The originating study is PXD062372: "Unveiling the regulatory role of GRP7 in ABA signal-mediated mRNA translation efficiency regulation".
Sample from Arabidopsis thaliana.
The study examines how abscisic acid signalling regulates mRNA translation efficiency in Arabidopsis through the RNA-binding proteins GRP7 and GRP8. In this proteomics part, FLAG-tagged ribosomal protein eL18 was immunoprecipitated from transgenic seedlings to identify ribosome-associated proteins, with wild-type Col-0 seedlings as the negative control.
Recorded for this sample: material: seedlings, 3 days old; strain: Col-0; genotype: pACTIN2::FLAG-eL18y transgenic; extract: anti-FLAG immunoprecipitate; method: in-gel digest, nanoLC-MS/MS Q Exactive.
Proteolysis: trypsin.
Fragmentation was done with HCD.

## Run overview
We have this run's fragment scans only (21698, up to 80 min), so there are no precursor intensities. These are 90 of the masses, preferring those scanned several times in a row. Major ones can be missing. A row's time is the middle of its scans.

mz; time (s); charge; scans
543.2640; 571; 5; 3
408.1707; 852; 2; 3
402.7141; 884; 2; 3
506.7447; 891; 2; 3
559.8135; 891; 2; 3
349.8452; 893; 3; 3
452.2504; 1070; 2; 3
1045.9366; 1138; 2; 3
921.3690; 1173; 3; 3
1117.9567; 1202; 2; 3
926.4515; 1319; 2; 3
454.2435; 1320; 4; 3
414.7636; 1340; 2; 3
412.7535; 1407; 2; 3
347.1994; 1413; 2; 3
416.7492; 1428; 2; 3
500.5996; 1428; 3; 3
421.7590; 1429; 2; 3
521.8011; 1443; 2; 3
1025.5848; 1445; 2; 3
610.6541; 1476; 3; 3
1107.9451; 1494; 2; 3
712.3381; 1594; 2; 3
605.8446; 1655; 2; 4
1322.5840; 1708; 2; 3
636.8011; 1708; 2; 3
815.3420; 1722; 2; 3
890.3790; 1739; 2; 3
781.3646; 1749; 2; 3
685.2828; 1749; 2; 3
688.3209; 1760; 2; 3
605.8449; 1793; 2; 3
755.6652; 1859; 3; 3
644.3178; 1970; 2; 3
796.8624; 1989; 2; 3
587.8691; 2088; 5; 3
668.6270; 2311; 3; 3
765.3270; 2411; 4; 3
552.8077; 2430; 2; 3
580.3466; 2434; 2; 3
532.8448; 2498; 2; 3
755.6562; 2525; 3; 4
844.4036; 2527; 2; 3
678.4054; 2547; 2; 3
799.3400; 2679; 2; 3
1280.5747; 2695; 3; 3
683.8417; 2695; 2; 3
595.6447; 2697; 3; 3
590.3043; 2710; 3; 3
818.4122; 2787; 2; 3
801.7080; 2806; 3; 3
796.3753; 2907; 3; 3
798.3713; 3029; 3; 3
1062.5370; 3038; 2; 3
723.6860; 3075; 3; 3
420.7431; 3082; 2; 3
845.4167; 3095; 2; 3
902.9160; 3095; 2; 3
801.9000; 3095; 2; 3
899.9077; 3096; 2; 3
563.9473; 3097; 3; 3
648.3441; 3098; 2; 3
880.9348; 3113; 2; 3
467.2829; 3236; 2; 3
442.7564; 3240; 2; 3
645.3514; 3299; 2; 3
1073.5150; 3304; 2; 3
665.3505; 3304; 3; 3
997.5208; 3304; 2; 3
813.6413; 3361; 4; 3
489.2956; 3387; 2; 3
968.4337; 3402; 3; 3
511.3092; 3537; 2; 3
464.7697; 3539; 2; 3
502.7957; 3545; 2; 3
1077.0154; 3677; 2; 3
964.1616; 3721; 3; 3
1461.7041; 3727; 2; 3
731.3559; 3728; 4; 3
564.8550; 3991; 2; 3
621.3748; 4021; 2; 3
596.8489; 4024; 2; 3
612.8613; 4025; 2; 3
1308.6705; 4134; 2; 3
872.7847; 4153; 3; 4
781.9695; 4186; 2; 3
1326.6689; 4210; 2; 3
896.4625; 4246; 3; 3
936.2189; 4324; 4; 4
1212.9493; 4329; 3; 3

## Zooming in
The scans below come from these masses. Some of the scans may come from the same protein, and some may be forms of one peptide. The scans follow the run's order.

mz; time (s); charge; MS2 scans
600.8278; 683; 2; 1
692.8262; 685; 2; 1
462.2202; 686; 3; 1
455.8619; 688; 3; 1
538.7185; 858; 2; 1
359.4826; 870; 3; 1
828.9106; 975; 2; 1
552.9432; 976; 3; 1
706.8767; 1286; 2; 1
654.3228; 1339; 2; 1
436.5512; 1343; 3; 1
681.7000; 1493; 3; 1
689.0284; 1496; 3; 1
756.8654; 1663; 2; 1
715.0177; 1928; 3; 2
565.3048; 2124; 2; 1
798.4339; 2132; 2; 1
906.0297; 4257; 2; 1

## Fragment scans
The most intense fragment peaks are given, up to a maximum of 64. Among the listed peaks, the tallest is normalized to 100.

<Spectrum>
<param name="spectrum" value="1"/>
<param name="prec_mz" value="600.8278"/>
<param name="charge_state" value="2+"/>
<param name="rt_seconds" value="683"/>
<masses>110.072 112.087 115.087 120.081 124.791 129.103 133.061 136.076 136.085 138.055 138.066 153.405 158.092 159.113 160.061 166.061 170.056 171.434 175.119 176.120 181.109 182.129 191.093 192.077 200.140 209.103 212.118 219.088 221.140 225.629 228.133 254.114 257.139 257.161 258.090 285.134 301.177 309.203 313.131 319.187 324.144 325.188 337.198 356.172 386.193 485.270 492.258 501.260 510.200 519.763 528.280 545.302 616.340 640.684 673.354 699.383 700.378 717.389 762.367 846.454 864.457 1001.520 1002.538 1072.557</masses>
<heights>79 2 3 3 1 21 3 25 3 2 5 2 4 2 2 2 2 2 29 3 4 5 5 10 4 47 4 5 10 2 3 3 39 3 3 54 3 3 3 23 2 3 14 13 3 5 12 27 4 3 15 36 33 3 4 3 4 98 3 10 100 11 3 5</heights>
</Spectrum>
Best candidate: KAHFTAPSSVR, probability 99%
From: Large ribosomal subunit protein uL24y (RPL26B, Q9FJX2)
Assigned peaks: [(864.457, "y8"), (717.389, "y7"), (110.072, "imm(H)"), (285.134, "internal HF"), (209.103, "internal AH"), (257.139, "internal HF-28"), (545.302, "y5"), (616.340, "y6"), (175.119, "y1"), (501.260, "y9(2+)"), (319.187, "b3-18"), (528.280, "y5-17"), (337.198, "b3"), (356.172, "internal AHF"), (492.258, "y9-18(2+)"), (1001.520, "y9"), (846.454, "y8-18"), (182.129, "b2-18"), (1072.557, "y10"), (200.140, "b2"), (181.109, "internal AH-28"), (158.092, "y1-17"), (699.383, "y7-18"), (309.203, "a3"), (120.081, "imm(F)"), (257.161, "y2-17"), (112.087, "imm(R-17)")]

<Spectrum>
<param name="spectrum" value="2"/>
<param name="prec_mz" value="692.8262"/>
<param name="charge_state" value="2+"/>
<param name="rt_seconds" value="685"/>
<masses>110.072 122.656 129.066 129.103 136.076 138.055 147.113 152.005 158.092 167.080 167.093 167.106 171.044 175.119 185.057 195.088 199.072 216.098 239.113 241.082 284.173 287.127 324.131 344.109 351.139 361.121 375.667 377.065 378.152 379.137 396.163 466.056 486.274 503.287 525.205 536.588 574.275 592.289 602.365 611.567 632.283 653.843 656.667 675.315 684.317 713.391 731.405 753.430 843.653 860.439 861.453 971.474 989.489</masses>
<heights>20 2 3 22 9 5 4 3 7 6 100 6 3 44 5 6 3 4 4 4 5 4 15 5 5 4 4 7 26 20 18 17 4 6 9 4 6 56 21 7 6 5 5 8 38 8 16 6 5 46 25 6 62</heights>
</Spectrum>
Best candidate: SNH[Carbamidomethyl]EEEVNTLR, probability 90%
Assigned peaks: [(989.489, "y8"), (592.289, "y9(2+)"), (860.439, "y7"), (175.119, "y1"), (684.317, "precursor-17(2+)"), (378.152, "b3-18"), (602.365, "y5"), (379.137, "b3-17"), (110.072, "imm(H)"), (396.163, "b3"), (731.405, "y6"), (324.131, "internal H[Carbamidomethyl]E"), (525.205, "b4"), (713.391, "y6-18"), (158.092, "y1-17"), (971.474, "y8-18"), (185.057, "b2-17"), (216.098, "internal NT")]

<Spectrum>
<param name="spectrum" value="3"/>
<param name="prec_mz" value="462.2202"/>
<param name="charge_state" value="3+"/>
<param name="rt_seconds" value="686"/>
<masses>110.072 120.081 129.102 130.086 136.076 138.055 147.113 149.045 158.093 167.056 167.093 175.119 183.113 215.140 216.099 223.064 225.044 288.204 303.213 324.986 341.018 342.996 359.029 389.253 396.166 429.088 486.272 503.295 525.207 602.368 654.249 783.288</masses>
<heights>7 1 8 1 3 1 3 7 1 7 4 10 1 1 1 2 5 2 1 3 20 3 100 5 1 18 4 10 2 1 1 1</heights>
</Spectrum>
Best candidate: [Carbamidomethyl]-SNHEEEVNTLR, probability 40%; or SNH[Carbamidomethyl]EEEVNTLR, probability 30%
The peaks do not settle the modification site.
Assigned peaks for the leading candidate: [(175.119, "y1"), (503.295, "y4"), (110.072, "imm(H)"), (389.253, "y3"), (486.272, "y4-17"), (525.207, "b4"), (288.204, "y2"), (158.093, "y1-17"), (396.166, "b3"), (654.249, "b5"), (783.288, "b6"), (602.368, "y5")]

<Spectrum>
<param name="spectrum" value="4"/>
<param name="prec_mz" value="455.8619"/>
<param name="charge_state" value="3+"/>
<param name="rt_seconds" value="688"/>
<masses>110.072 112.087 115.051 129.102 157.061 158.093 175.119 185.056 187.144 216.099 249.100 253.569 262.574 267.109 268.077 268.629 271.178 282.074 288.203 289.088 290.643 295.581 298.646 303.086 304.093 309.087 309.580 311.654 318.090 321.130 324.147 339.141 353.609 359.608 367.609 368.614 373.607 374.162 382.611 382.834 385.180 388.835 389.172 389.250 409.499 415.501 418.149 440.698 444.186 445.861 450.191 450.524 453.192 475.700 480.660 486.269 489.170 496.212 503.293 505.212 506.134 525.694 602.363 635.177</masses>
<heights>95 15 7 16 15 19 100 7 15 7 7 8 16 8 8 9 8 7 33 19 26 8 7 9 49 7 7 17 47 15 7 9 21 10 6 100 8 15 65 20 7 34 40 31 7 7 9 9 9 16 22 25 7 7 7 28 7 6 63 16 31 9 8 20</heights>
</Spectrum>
Relative to scan 2, this peptide measures about 19.07 Da lighter. Shared peaks include that scan's y1 and y5. Shifted by that mass: that scan's b4 to 506.134.
Best candidate: SNHEEEVNTLR and a calcium ion in place of two protons (+37.947 Da), position not fixed by the fragments, probability 90%
Assigned peaks: [(175.119, "y1"), (110.072, "imm(H)"), (382.611, "b6(2+)"), (503.293, "y4"), (318.090, "b5(2+)"), (389.172, "y9(3+) M+1"), (388.835, "y9(3+)"), (288.203, "y2"), (389.250, "y3"), (506.134, "b4"), (486.269, "y4-17"), (450.524, "precursor-17(3+) M+1"), (450.191, "precursor-17(3+)"), (635.177, "b5"), (158.093, "y1-17"), (505.212, "y8-18(2+)"), (112.087, "imm(R-17)"), (321.130, "b3-18"), (339.141, "b3"), (602.363, "y5"), (271.178, "y2-17"), (373.607, "b6-18(2+)"), (253.569, "b4(2+)"), (309.580, "b5-17(2+)"), (489.170, "b8(2+)"), (216.099, "internal NT"), (309.087, "b5-18(2+)"), (185.056, "b2-17")]

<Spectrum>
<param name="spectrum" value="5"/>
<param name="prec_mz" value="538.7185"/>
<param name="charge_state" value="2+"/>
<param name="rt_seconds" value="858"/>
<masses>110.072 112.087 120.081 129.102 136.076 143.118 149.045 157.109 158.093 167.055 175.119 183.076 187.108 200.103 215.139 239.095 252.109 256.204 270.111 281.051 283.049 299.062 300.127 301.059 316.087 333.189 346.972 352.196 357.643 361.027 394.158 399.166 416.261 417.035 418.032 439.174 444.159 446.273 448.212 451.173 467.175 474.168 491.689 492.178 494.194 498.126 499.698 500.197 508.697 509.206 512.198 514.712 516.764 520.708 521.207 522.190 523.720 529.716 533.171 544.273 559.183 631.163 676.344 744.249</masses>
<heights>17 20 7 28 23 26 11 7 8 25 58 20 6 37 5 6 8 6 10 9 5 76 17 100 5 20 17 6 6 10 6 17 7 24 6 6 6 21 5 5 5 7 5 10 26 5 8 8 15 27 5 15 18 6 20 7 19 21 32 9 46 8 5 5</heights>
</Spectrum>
Best candidate: AQYDDIASR and a calcium ion in place of two protons (+37.947 Da), position not fixed by the fragments, probability 90%
Assigned peaks: [(175.119, "y1"), (200.103, "b2"), (494.194, "y8-18(2+)"), (136.076, "imm(Y)"), (529.716, "precursor-18(2+)"), (446.273, "y4"), (183.076, "b2-17"), (333.189, "y3"), (112.087, "imm(R-17)"), (544.273, "y5-17"), (631.163, "b5"), (158.093, "y1-17"), (157.109, "y1-18"), (357.643, "y6(2+)"), (439.174, "y7(2+)"), (744.249, "b6"), (498.126, "b4-18")]

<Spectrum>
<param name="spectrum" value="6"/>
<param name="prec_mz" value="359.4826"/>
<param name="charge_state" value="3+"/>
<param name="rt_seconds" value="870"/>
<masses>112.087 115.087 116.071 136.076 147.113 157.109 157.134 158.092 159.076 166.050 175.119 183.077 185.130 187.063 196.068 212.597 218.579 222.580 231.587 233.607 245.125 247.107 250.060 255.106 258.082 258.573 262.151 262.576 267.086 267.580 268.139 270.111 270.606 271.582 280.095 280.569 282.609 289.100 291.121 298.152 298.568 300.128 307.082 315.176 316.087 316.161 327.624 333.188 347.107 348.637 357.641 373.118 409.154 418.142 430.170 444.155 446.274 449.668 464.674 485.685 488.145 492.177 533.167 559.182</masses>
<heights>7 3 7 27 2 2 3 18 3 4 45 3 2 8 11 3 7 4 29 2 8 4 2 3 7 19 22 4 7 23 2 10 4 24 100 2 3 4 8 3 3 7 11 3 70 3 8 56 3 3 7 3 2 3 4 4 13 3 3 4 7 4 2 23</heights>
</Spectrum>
Same neutral mass as scan 5, in a different charge state and at about the same time. A modification may sit on another residue here, which would move the fragments between the two sites. Shared peaks include that scan's y1, y3, y4 and y6(2+).
Best candidate: AQYDDIASR and a calcium ion in place of two protons (+37.947 Da), position not fixed by the fragments, probability 90%
Assigned peaks: [(333.188, "y3"), (175.119, "y1"), (136.076, "imm(Y)"), (262.151, "y2"), (158.092, "y1-17"), (446.274, "y4"), (245.125, "y2-17"), (291.121, "y5-18(2+)"), (300.128, "y5(2+)"), (357.641, "y6(2+)"), (112.087, "imm(R-17)"), (430.170, "y7-18(2+)"), (315.176, "y3-18"), (316.161, "y3-17"), (183.077, "b2-17"), (348.637, "y6-18(2+)"), (157.109, "y1-18")]

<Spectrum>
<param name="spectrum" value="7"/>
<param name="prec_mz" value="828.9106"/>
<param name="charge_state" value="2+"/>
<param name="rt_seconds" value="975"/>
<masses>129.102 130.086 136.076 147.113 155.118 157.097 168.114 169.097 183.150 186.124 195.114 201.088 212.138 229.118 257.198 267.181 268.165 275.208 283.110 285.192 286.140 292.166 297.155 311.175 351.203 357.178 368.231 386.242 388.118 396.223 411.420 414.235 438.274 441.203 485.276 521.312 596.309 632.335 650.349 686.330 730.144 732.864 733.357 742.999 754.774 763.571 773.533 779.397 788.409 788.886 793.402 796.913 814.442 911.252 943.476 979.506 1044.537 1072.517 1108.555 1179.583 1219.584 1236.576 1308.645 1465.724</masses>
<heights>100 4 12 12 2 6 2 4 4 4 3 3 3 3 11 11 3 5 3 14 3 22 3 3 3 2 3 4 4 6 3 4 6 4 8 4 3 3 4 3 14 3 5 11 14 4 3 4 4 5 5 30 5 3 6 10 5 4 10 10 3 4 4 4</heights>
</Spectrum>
Best candidate: KGVEAESIEEM[Oxidation]YKK, probability 99%
From: Large ribosomal subunit protein uL18y (RPL5B, P49227)
Assigned peaks: [(129.102, "y1-18"), (796.913, "precursor-64(2+)"), (285.192, "b3"), (136.076, "imm(Y)"), (147.113, "y1"), (267.181, "b3-18"), (257.198, "a3"), (1108.555, "y9-64"), (979.506, "y8-64"), (485.276, "b5"), (396.223, "b4-18"), (943.476, "b9"), (438.274, "y3"), (275.208, "y2"), (650.349, "y5-64"), (414.235, "b4"), (521.312, "y4-64"), (130.086, "y1-17"), (779.397, "y6-64"), (1072.517, "b10"), (386.242, "a4"), (169.097, "b2-17"), (186.124, "b2"), (268.165, "b3-17"), (596.309, "b6-18"), (286.140, "internal GVE"), (357.178, "internal GVEA"), (168.114, "b2-18")]

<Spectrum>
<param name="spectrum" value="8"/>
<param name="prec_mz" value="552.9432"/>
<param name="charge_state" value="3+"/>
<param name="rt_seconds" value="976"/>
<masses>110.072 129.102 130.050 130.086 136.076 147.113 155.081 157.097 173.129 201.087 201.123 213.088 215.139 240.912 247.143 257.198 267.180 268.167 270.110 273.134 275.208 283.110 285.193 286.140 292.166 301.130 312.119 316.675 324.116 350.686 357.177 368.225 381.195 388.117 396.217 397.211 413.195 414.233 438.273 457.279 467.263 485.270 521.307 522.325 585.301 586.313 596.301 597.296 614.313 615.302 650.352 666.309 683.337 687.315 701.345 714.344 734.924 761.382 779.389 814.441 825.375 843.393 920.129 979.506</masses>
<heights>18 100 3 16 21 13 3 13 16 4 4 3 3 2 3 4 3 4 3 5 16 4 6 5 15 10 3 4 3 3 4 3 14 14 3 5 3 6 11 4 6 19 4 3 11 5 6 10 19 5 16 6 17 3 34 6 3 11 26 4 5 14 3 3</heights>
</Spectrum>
The same neutral mass as scan 7, in a different charge state and at about the same time. Shared peaks include that scan's b3, b4, b5, y1, y2 and y3.
Best candidate: KGVEAESIEEM[Oxidation]YKK, probability 99%
From: Large ribosomal subunit protein uL18y (RPL5B, P49227)
Assigned peaks: [(129.102, "y1-18"), (701.345, "b7"), (779.389, "y6-64"), (136.076, "imm(Y)"), (614.313, "b6"), (485.270, "b5"), (683.337, "b7-18"), (173.129, "internal SI-28"), (275.208, "y2"), (650.352, "y5-64"), (130.086, "y1-17"), (292.166, "internal YK"), (843.393, "y6"), (157.097, "internal GV"), (147.113, "y1"), (438.273, "y3"), (585.301, "y4"), (597.296, "b6-17"), (596.301, "b6-18"), (414.233, "b4"), (714.344, "y5"), (467.263, "b5-18"), (285.193, "b3"), (397.211, "b4-17"), (286.140, "internal GVE"), (825.375, "y6-18"), (457.279, "a5"), (201.123, "internal SI"), (357.177, "internal GVEA"), (201.087, "internal EA"), (521.307, "y4-64"), (257.198, "a3"), (814.441, "b8"), (268.167, "b3-17"), (979.506, "y8-64"), (396.217, "b4-18"), (413.195, "y6-18(2+)"), (267.180, "b3-18")]

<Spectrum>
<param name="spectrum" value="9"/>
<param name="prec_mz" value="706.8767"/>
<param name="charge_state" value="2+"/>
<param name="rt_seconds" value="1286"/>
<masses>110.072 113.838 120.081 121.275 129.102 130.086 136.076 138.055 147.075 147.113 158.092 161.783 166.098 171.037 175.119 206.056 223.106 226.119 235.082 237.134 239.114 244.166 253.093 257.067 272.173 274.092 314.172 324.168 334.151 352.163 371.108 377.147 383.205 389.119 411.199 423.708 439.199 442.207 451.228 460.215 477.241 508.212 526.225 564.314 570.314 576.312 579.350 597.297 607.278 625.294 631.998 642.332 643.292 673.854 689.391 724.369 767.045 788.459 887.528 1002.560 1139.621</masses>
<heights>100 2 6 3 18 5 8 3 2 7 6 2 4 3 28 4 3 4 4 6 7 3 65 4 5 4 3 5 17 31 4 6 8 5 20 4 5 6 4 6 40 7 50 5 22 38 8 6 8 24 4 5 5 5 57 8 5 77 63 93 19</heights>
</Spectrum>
Best candidate: SSVHDVVLVGGSTR, probability 99%
From: Heat shock 70 kDa protein 4 (HSP70-4, Q9LHA8) (or a close relative)
Assigned peaks: [(110.072, "imm(H)"), (1002.560, "y10"), (788.459, "y8"), (253.093, "internal HD"), (887.528, "y9"), (689.391, "y7"), (526.225, "b5"), (477.241, "y5"), (576.312, "y6"), (352.163, "internal VHD"), (175.119, "y1"), (625.294, "b6"), (570.314, "y11(2+)"), (411.199, "b4"), (1139.621, "y11"), (724.369, "b7"), (383.205, "a4"), (607.278, "b6-18"), (508.212, "b5-18"), (158.092, "y1-17"), (237.134, "internal VH"), (597.297, "a6"), (460.215, "y5-17"), (324.168, "internal SVH"), (451.228, "internal VHDV"), (314.172, "internal DVV"), (147.075, "a2")]

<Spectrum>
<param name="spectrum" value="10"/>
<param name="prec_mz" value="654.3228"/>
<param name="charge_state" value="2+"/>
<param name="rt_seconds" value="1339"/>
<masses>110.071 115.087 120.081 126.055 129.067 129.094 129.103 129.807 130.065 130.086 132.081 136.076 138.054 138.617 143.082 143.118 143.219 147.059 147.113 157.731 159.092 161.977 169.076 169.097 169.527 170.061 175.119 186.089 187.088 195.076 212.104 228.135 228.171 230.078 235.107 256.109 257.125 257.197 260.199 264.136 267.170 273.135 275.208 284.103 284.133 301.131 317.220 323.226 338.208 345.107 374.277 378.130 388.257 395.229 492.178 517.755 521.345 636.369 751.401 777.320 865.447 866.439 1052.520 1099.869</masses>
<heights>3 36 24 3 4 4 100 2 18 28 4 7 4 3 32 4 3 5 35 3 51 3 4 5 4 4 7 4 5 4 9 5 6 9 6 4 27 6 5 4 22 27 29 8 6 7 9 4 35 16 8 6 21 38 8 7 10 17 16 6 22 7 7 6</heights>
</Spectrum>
Best candidate: AANWNDDFVKK, probability 99%
From: Inactive GDSL esterase/lipase-like protein 23 (GLL23, Q8W4H8)
Assigned peaks: [(129.103, "y1-18"), (159.092, "imm(W)"), (115.087, "a2"), (147.113, "y1"), (143.082, "b2"), (275.208, "y2"), (130.086, "y1-17"), (273.135, "internal NW-28"), (257.125, "b3"), (120.081, "imm(F)"), (865.447, "y7"), (636.369, "y5"), (751.401, "y6"), (345.107, "internal NDD"), (521.345, "y4"), (230.078, "internal ND"), (374.277, "y3"), (517.755, "y8-17(2+)"), (301.131, "internal NW"), (378.130, "internal DDF"), (257.197, "y2-18"), (228.171, "internal VK"), (186.089, "internal AN")]

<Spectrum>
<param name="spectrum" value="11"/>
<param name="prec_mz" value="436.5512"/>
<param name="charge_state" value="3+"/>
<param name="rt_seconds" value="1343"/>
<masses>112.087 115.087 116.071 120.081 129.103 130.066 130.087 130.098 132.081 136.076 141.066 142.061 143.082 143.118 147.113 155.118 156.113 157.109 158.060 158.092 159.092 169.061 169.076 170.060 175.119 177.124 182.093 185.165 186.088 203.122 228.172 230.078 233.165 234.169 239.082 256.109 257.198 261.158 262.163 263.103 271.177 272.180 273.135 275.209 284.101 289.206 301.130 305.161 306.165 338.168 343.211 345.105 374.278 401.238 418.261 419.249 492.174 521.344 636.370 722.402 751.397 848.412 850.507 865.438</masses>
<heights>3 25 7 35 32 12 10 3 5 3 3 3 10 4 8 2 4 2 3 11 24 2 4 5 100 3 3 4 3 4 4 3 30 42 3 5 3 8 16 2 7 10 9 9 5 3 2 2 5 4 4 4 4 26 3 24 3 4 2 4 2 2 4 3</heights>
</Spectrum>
The same neutral mass as scan 10, at another charge and at about the same time. Shared peaks include that scan's b2, y1, y2, y3, y4, y5, y6 and y7.
Best candidate: AANWNDDFVKK, probability 99%
From: Inactive GDSL esterase/lipase-like protein 23 (GLL23, Q8W4H8)
Assigned peaks: [(120.081, "imm(F)"), (129.103, "y1-18"), (115.087, "a2"), (159.092, "imm(W)"), (143.082, "b2"), (130.087, "y1-17"), (275.209, "y2"), (147.113, "y1"), (374.278, "y3"), (345.105, "internal NDD"), (521.344, "y4"), (865.438, "y7"), (257.198, "y2-18"), (492.174, "internal NDDF"), (636.370, "y5"), (751.397, "y6"), (848.412, "y7-17")]

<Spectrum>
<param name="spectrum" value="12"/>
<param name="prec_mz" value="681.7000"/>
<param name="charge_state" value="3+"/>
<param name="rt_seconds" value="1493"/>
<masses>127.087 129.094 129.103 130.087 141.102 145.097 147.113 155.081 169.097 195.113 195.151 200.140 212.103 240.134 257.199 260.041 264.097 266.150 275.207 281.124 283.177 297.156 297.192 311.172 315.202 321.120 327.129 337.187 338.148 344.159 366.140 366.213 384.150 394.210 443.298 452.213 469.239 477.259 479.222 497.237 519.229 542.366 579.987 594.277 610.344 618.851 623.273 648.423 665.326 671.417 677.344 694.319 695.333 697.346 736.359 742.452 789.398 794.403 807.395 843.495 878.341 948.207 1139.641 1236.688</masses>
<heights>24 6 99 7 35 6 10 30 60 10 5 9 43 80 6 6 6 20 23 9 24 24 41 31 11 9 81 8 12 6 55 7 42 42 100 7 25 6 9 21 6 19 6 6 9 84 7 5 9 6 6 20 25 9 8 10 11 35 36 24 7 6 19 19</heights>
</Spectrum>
Best candidate: GPGGDIPAAAPPAQTAEVPAKK, probability 99%
From: Large ribosomal subunit protein eL19y (RPL19C, P49693)
Assigned peaks: [(443.298, "y4"), (129.103, "y1-18"), (618.851, "y12(2+)"), (327.129, "internal PGGD"), (240.134, "internal PAA"), (169.097, "internal PA"), (366.140, "b5-18"), (212.103, "b3"), (384.150, "b5"), (394.210, "internal PPAQ"), (297.192, "internal PAK"), (807.395, "b10"), (141.102, "internal PA-28"), (311.172, "internal PAAA"), (155.081, "b2"), (469.239, "a6"), (297.156, "internal PAQ"), (127.087, "a2"), (843.495, "y8"), (275.207, "y2"), (497.237, "b6"), (266.150, "internal APP"), (542.366, "y5"), (1139.641, "y11"), (1236.688, "y12"), (789.398, "b10-18"), (195.113, "internal PP"), (147.113, "y1"), (742.452, "y7"), (200.140, "internal AK"), (665.326, "b8"), (479.222, "b6-18"), (610.344, "y12-17(2+)"), (337.187, "internal AAPP"), (736.359, "b9"), (130.087, "y1-17"), (671.417, "y6"), (257.199, "y2-18")]

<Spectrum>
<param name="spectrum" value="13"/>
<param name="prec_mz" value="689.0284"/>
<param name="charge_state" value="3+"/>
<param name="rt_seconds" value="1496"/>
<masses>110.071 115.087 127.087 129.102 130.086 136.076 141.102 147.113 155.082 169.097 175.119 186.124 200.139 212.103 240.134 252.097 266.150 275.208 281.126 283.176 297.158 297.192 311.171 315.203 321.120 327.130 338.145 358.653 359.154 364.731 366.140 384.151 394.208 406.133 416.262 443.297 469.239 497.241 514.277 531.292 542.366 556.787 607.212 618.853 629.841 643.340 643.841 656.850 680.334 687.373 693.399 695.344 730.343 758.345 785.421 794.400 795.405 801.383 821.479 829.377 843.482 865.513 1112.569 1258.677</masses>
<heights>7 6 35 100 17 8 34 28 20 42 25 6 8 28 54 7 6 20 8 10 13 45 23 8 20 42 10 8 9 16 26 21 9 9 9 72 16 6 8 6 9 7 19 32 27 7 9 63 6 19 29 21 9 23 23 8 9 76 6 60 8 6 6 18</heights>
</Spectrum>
Best candidate: none found

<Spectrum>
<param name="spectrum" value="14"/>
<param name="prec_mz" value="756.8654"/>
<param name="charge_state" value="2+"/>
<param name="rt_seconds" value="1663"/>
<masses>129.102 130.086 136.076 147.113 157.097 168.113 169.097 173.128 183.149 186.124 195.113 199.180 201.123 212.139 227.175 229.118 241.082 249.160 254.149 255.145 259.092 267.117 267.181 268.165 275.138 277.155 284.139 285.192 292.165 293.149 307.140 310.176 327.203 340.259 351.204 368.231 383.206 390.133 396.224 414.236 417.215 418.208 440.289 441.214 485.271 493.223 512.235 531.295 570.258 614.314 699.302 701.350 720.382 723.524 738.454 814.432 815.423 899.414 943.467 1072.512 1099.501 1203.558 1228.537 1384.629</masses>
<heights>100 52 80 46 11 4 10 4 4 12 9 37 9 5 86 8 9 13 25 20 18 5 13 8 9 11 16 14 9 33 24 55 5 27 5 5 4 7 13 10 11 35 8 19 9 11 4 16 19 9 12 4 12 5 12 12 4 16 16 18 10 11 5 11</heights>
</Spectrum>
Against scan 7, this peptide measures about 144.09 Da lighter. Recurring here: scan 7's b2, b3, b4, b5, b9, b10 and y1.
Best candidate: KGVEAESIEEMYK, probability 99%
From: Large ribosomal subunit protein uL18y (RPL5B, P49227)
Assigned peaks: [(129.102, "y1-18"), (136.076, "imm(Y)"), (310.176, "y2"), (130.086, "y1-17"), (147.113, "y1"), (293.149, "y2-17"), (570.258, "y4"), (441.214, "y3"), (1072.512, "b10"), (259.092, "internal EE"), (943.467, "b9"), (899.414, "y7"), (285.192, "b3"), (267.181, "b3-18"), (396.224, "b4-18"), (814.432, "b8"), (699.302, "y5"), (186.124, "b2"), (1203.558, "b11"), (1384.629, "y12"), (157.097, "internal GV"), (1099.501, "y9"), (169.097, "b2-17"), (414.236, "b4"), (292.165, "y2-18"), (485.271, "b5"), (614.314, "b6"), (201.123, "internal SI"), (241.082, "internal EE-18"), (229.118, "internal VE"), (268.165, "b3-17"), (390.133, "internal EEM"), (1228.537, "y10"), (701.350, "b7"), (168.113, "b2-18"), (173.128, "internal SI-28")]

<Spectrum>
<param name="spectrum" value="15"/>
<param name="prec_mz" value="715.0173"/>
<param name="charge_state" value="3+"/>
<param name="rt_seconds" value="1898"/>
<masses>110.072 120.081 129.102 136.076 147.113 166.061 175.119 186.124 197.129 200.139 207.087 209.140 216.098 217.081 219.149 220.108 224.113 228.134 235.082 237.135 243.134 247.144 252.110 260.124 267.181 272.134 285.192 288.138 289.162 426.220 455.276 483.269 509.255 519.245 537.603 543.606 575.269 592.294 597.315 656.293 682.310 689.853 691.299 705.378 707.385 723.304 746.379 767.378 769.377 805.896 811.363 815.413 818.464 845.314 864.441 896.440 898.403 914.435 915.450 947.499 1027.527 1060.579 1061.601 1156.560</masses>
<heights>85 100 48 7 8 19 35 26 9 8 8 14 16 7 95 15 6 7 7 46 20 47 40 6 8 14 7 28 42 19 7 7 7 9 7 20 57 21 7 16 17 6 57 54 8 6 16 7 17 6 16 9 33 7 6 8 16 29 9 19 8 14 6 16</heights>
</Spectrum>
Best candidate: no reliable match

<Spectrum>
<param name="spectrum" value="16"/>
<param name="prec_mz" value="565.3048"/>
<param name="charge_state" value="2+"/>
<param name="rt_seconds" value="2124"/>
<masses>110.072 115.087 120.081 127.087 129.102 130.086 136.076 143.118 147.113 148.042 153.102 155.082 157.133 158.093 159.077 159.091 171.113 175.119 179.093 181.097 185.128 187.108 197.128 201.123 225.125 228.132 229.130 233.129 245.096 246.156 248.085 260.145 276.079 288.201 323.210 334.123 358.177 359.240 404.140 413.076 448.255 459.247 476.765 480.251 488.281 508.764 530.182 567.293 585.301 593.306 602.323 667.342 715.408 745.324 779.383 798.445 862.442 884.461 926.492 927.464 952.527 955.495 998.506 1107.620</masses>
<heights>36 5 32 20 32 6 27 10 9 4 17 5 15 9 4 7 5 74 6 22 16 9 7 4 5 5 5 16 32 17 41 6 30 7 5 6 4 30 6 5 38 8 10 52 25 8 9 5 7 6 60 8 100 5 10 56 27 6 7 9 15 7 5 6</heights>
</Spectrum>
Best candidate: IGPM[Oxidation]LNELAR, probability 99%
From: Inactive GDSL esterase/lipase-like protein 23 (GLL23, Q8W4H8)
Assigned peaks: [(715.408, "y6"), (175.119, "y1"), (602.323, "y5"), (798.445, "y7-64"), (480.251, "y8(2+)"), (448.255, "y8-64(2+)"), (245.096, "internal PM[Oxidation]"), (359.240, "y3"), (862.442, "y7"), (488.281, "y4"), (127.087, "internal GP-28"), (153.102, "b2-18"), (246.156, "y2"), (185.128, "internal LA"), (157.133, "internal LA-28"), (143.118, "a2"), (476.765, "y9-64(2+)"), (158.093, "y1-17"), (508.764, "y9(2+)"), (955.495, "b9"), (585.301, "y5-17"), (884.461, "b8"), (155.082, "internal GP"), (171.113, "b2"), (998.506, "y9-18"), (228.132, "internal LN"), (229.130, "y2-17"), (358.177, "internal PM[Oxidation]L")]

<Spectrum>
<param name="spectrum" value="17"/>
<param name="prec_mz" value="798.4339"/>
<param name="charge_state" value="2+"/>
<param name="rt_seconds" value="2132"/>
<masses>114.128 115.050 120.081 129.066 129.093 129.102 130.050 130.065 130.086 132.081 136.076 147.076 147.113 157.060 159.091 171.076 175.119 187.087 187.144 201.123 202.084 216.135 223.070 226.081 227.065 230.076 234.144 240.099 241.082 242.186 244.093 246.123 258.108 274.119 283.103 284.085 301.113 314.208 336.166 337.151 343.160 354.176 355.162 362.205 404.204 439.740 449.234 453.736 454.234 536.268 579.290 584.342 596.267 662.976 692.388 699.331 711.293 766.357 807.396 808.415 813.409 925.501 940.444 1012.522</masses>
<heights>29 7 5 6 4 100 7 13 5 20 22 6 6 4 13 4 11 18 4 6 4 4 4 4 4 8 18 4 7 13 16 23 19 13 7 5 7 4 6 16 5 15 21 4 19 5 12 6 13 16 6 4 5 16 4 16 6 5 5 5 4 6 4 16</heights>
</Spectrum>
Best candidate: LKNDISLLYSSGASK, probability 99%
From: Inactive GDSL esterase/lipase-like protein 23 (GLL23, Q8W4H8)
Assigned peaks: [(129.102, "y1-18"), (136.076, "imm(Y)"), (234.144, "y2"), (699.331, "y7"), (536.268, "y6"), (1012.522, "y10"), (242.186, "b2"), (454.234, "b4-17"), (449.234, "y5"), (147.113, "y1"), (925.501, "y9"), (343.160, "internal NDI"), (130.086, "y1-17"), (362.205, "y4"), (584.342, "b5"), (314.208, "internal ISL"), (216.135, "y2-18")]

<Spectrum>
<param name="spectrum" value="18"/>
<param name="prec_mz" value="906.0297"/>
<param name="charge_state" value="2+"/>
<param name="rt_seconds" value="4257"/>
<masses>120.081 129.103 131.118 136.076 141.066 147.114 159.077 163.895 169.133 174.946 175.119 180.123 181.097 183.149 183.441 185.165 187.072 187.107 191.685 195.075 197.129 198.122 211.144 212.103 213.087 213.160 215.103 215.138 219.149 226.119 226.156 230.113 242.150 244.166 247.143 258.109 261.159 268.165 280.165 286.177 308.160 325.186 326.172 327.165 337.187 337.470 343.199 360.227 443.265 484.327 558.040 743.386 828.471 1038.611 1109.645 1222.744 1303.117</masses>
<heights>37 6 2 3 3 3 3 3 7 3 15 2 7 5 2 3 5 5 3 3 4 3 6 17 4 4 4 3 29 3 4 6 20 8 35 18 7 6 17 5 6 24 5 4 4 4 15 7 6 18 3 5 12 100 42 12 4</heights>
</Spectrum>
Best candidate: FVIQTLAPLGC[Propionamide]LPIVR, probability 70%
From: Inactive GDSL esterase/lipase-like protein 23 (GLL23, Q8W4H8) (or a close relative), if the peptide is right
Assigned peaks: [(1038.611, "y9"), (1109.645, "y10"), (120.081, "imm(F)"), (247.143, "b2"), (219.149, "a2"), (325.186, "internal IQT-18"), (242.150, "internal IQ"), (484.327, "y4"), (212.103, "internal QT-18"), (175.119, "y1"), (343.199, "internal IQT"), (828.471, "y7"), (1222.744, "y11"), (360.227, "b3"), (230.113, "internal QT"), (268.165, "internal PLG"), (211.144, "internal PL"), (286.177, "internal TLA"), (183.149, "internal PL-28"), (197.129, "internal TL-18"), (213.160, "internal VI"), (215.138, "internal TL"), (185.165, "internal VI-28")]

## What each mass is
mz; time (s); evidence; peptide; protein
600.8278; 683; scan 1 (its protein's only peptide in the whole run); KAHFTAPSSVR; RPL26B (rests on one peptide)
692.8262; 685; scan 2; SNH[Carbamidomethyl]EEEVNTLR; -
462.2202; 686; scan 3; [Carbamidomethyl]-SNHEEEVNTLR (only a guess); -
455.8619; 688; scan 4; SNHEEEVNTLR with a calcium ion in place of two protons (+37.947 Da); the site is not settled; -
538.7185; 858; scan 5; AQYDDIASR, carrying a calcium ion in place of two protons (+37.947 Da) at an undetermined site; -
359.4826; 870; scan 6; AQYDDIASR and a calcium ion in place of two protons (+37.947 Da), position not fixed by the fragments; -
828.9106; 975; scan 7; KGVEAESIEEM[Oxidation]YKK; RPL5B
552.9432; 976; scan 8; KGVEAESIEEM[Oxidation]YKK; RPL5B
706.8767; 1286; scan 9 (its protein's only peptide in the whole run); SSVHDVVLVGGSTR; HSP70-4 (or a close relative) (rests on one peptide)
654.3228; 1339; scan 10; AANWNDDFVKK; GLL23
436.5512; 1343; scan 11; AANWNDDFVKK; GLL23
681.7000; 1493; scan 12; GPGGDIPAAAPPAQTAEVPAKK; RPL19C
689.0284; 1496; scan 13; no label; -
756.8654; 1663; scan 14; KGVEAESIEEMYK; RPL5B
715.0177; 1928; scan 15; no label; -
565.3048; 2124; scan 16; IGPM[Oxidation]LNELAR; GLL23
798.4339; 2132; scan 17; LKNDISLLYSSGASK; GLL23
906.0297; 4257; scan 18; FVIQTLAPLGC[Propionamide]LPIVR (uncertain); GLL23 (or a close relative), if the peptide is right

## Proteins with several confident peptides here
- Scans 7, 8 and 14: 2 peptides of Large ribosomal subunit protein uL18y (RPL5B, P49227). These scans cover residues 228-241 of its 301 residues.
- Scans 10, 11, 16 and 17: 3 peptides of Inactive GDSL esterase/lipase-like protein 23 (GLL23, Q8W4H8). These scans cover residues 141-151, 189-203 and 244-253 of its 386 residues. Scan 18 may belong here too.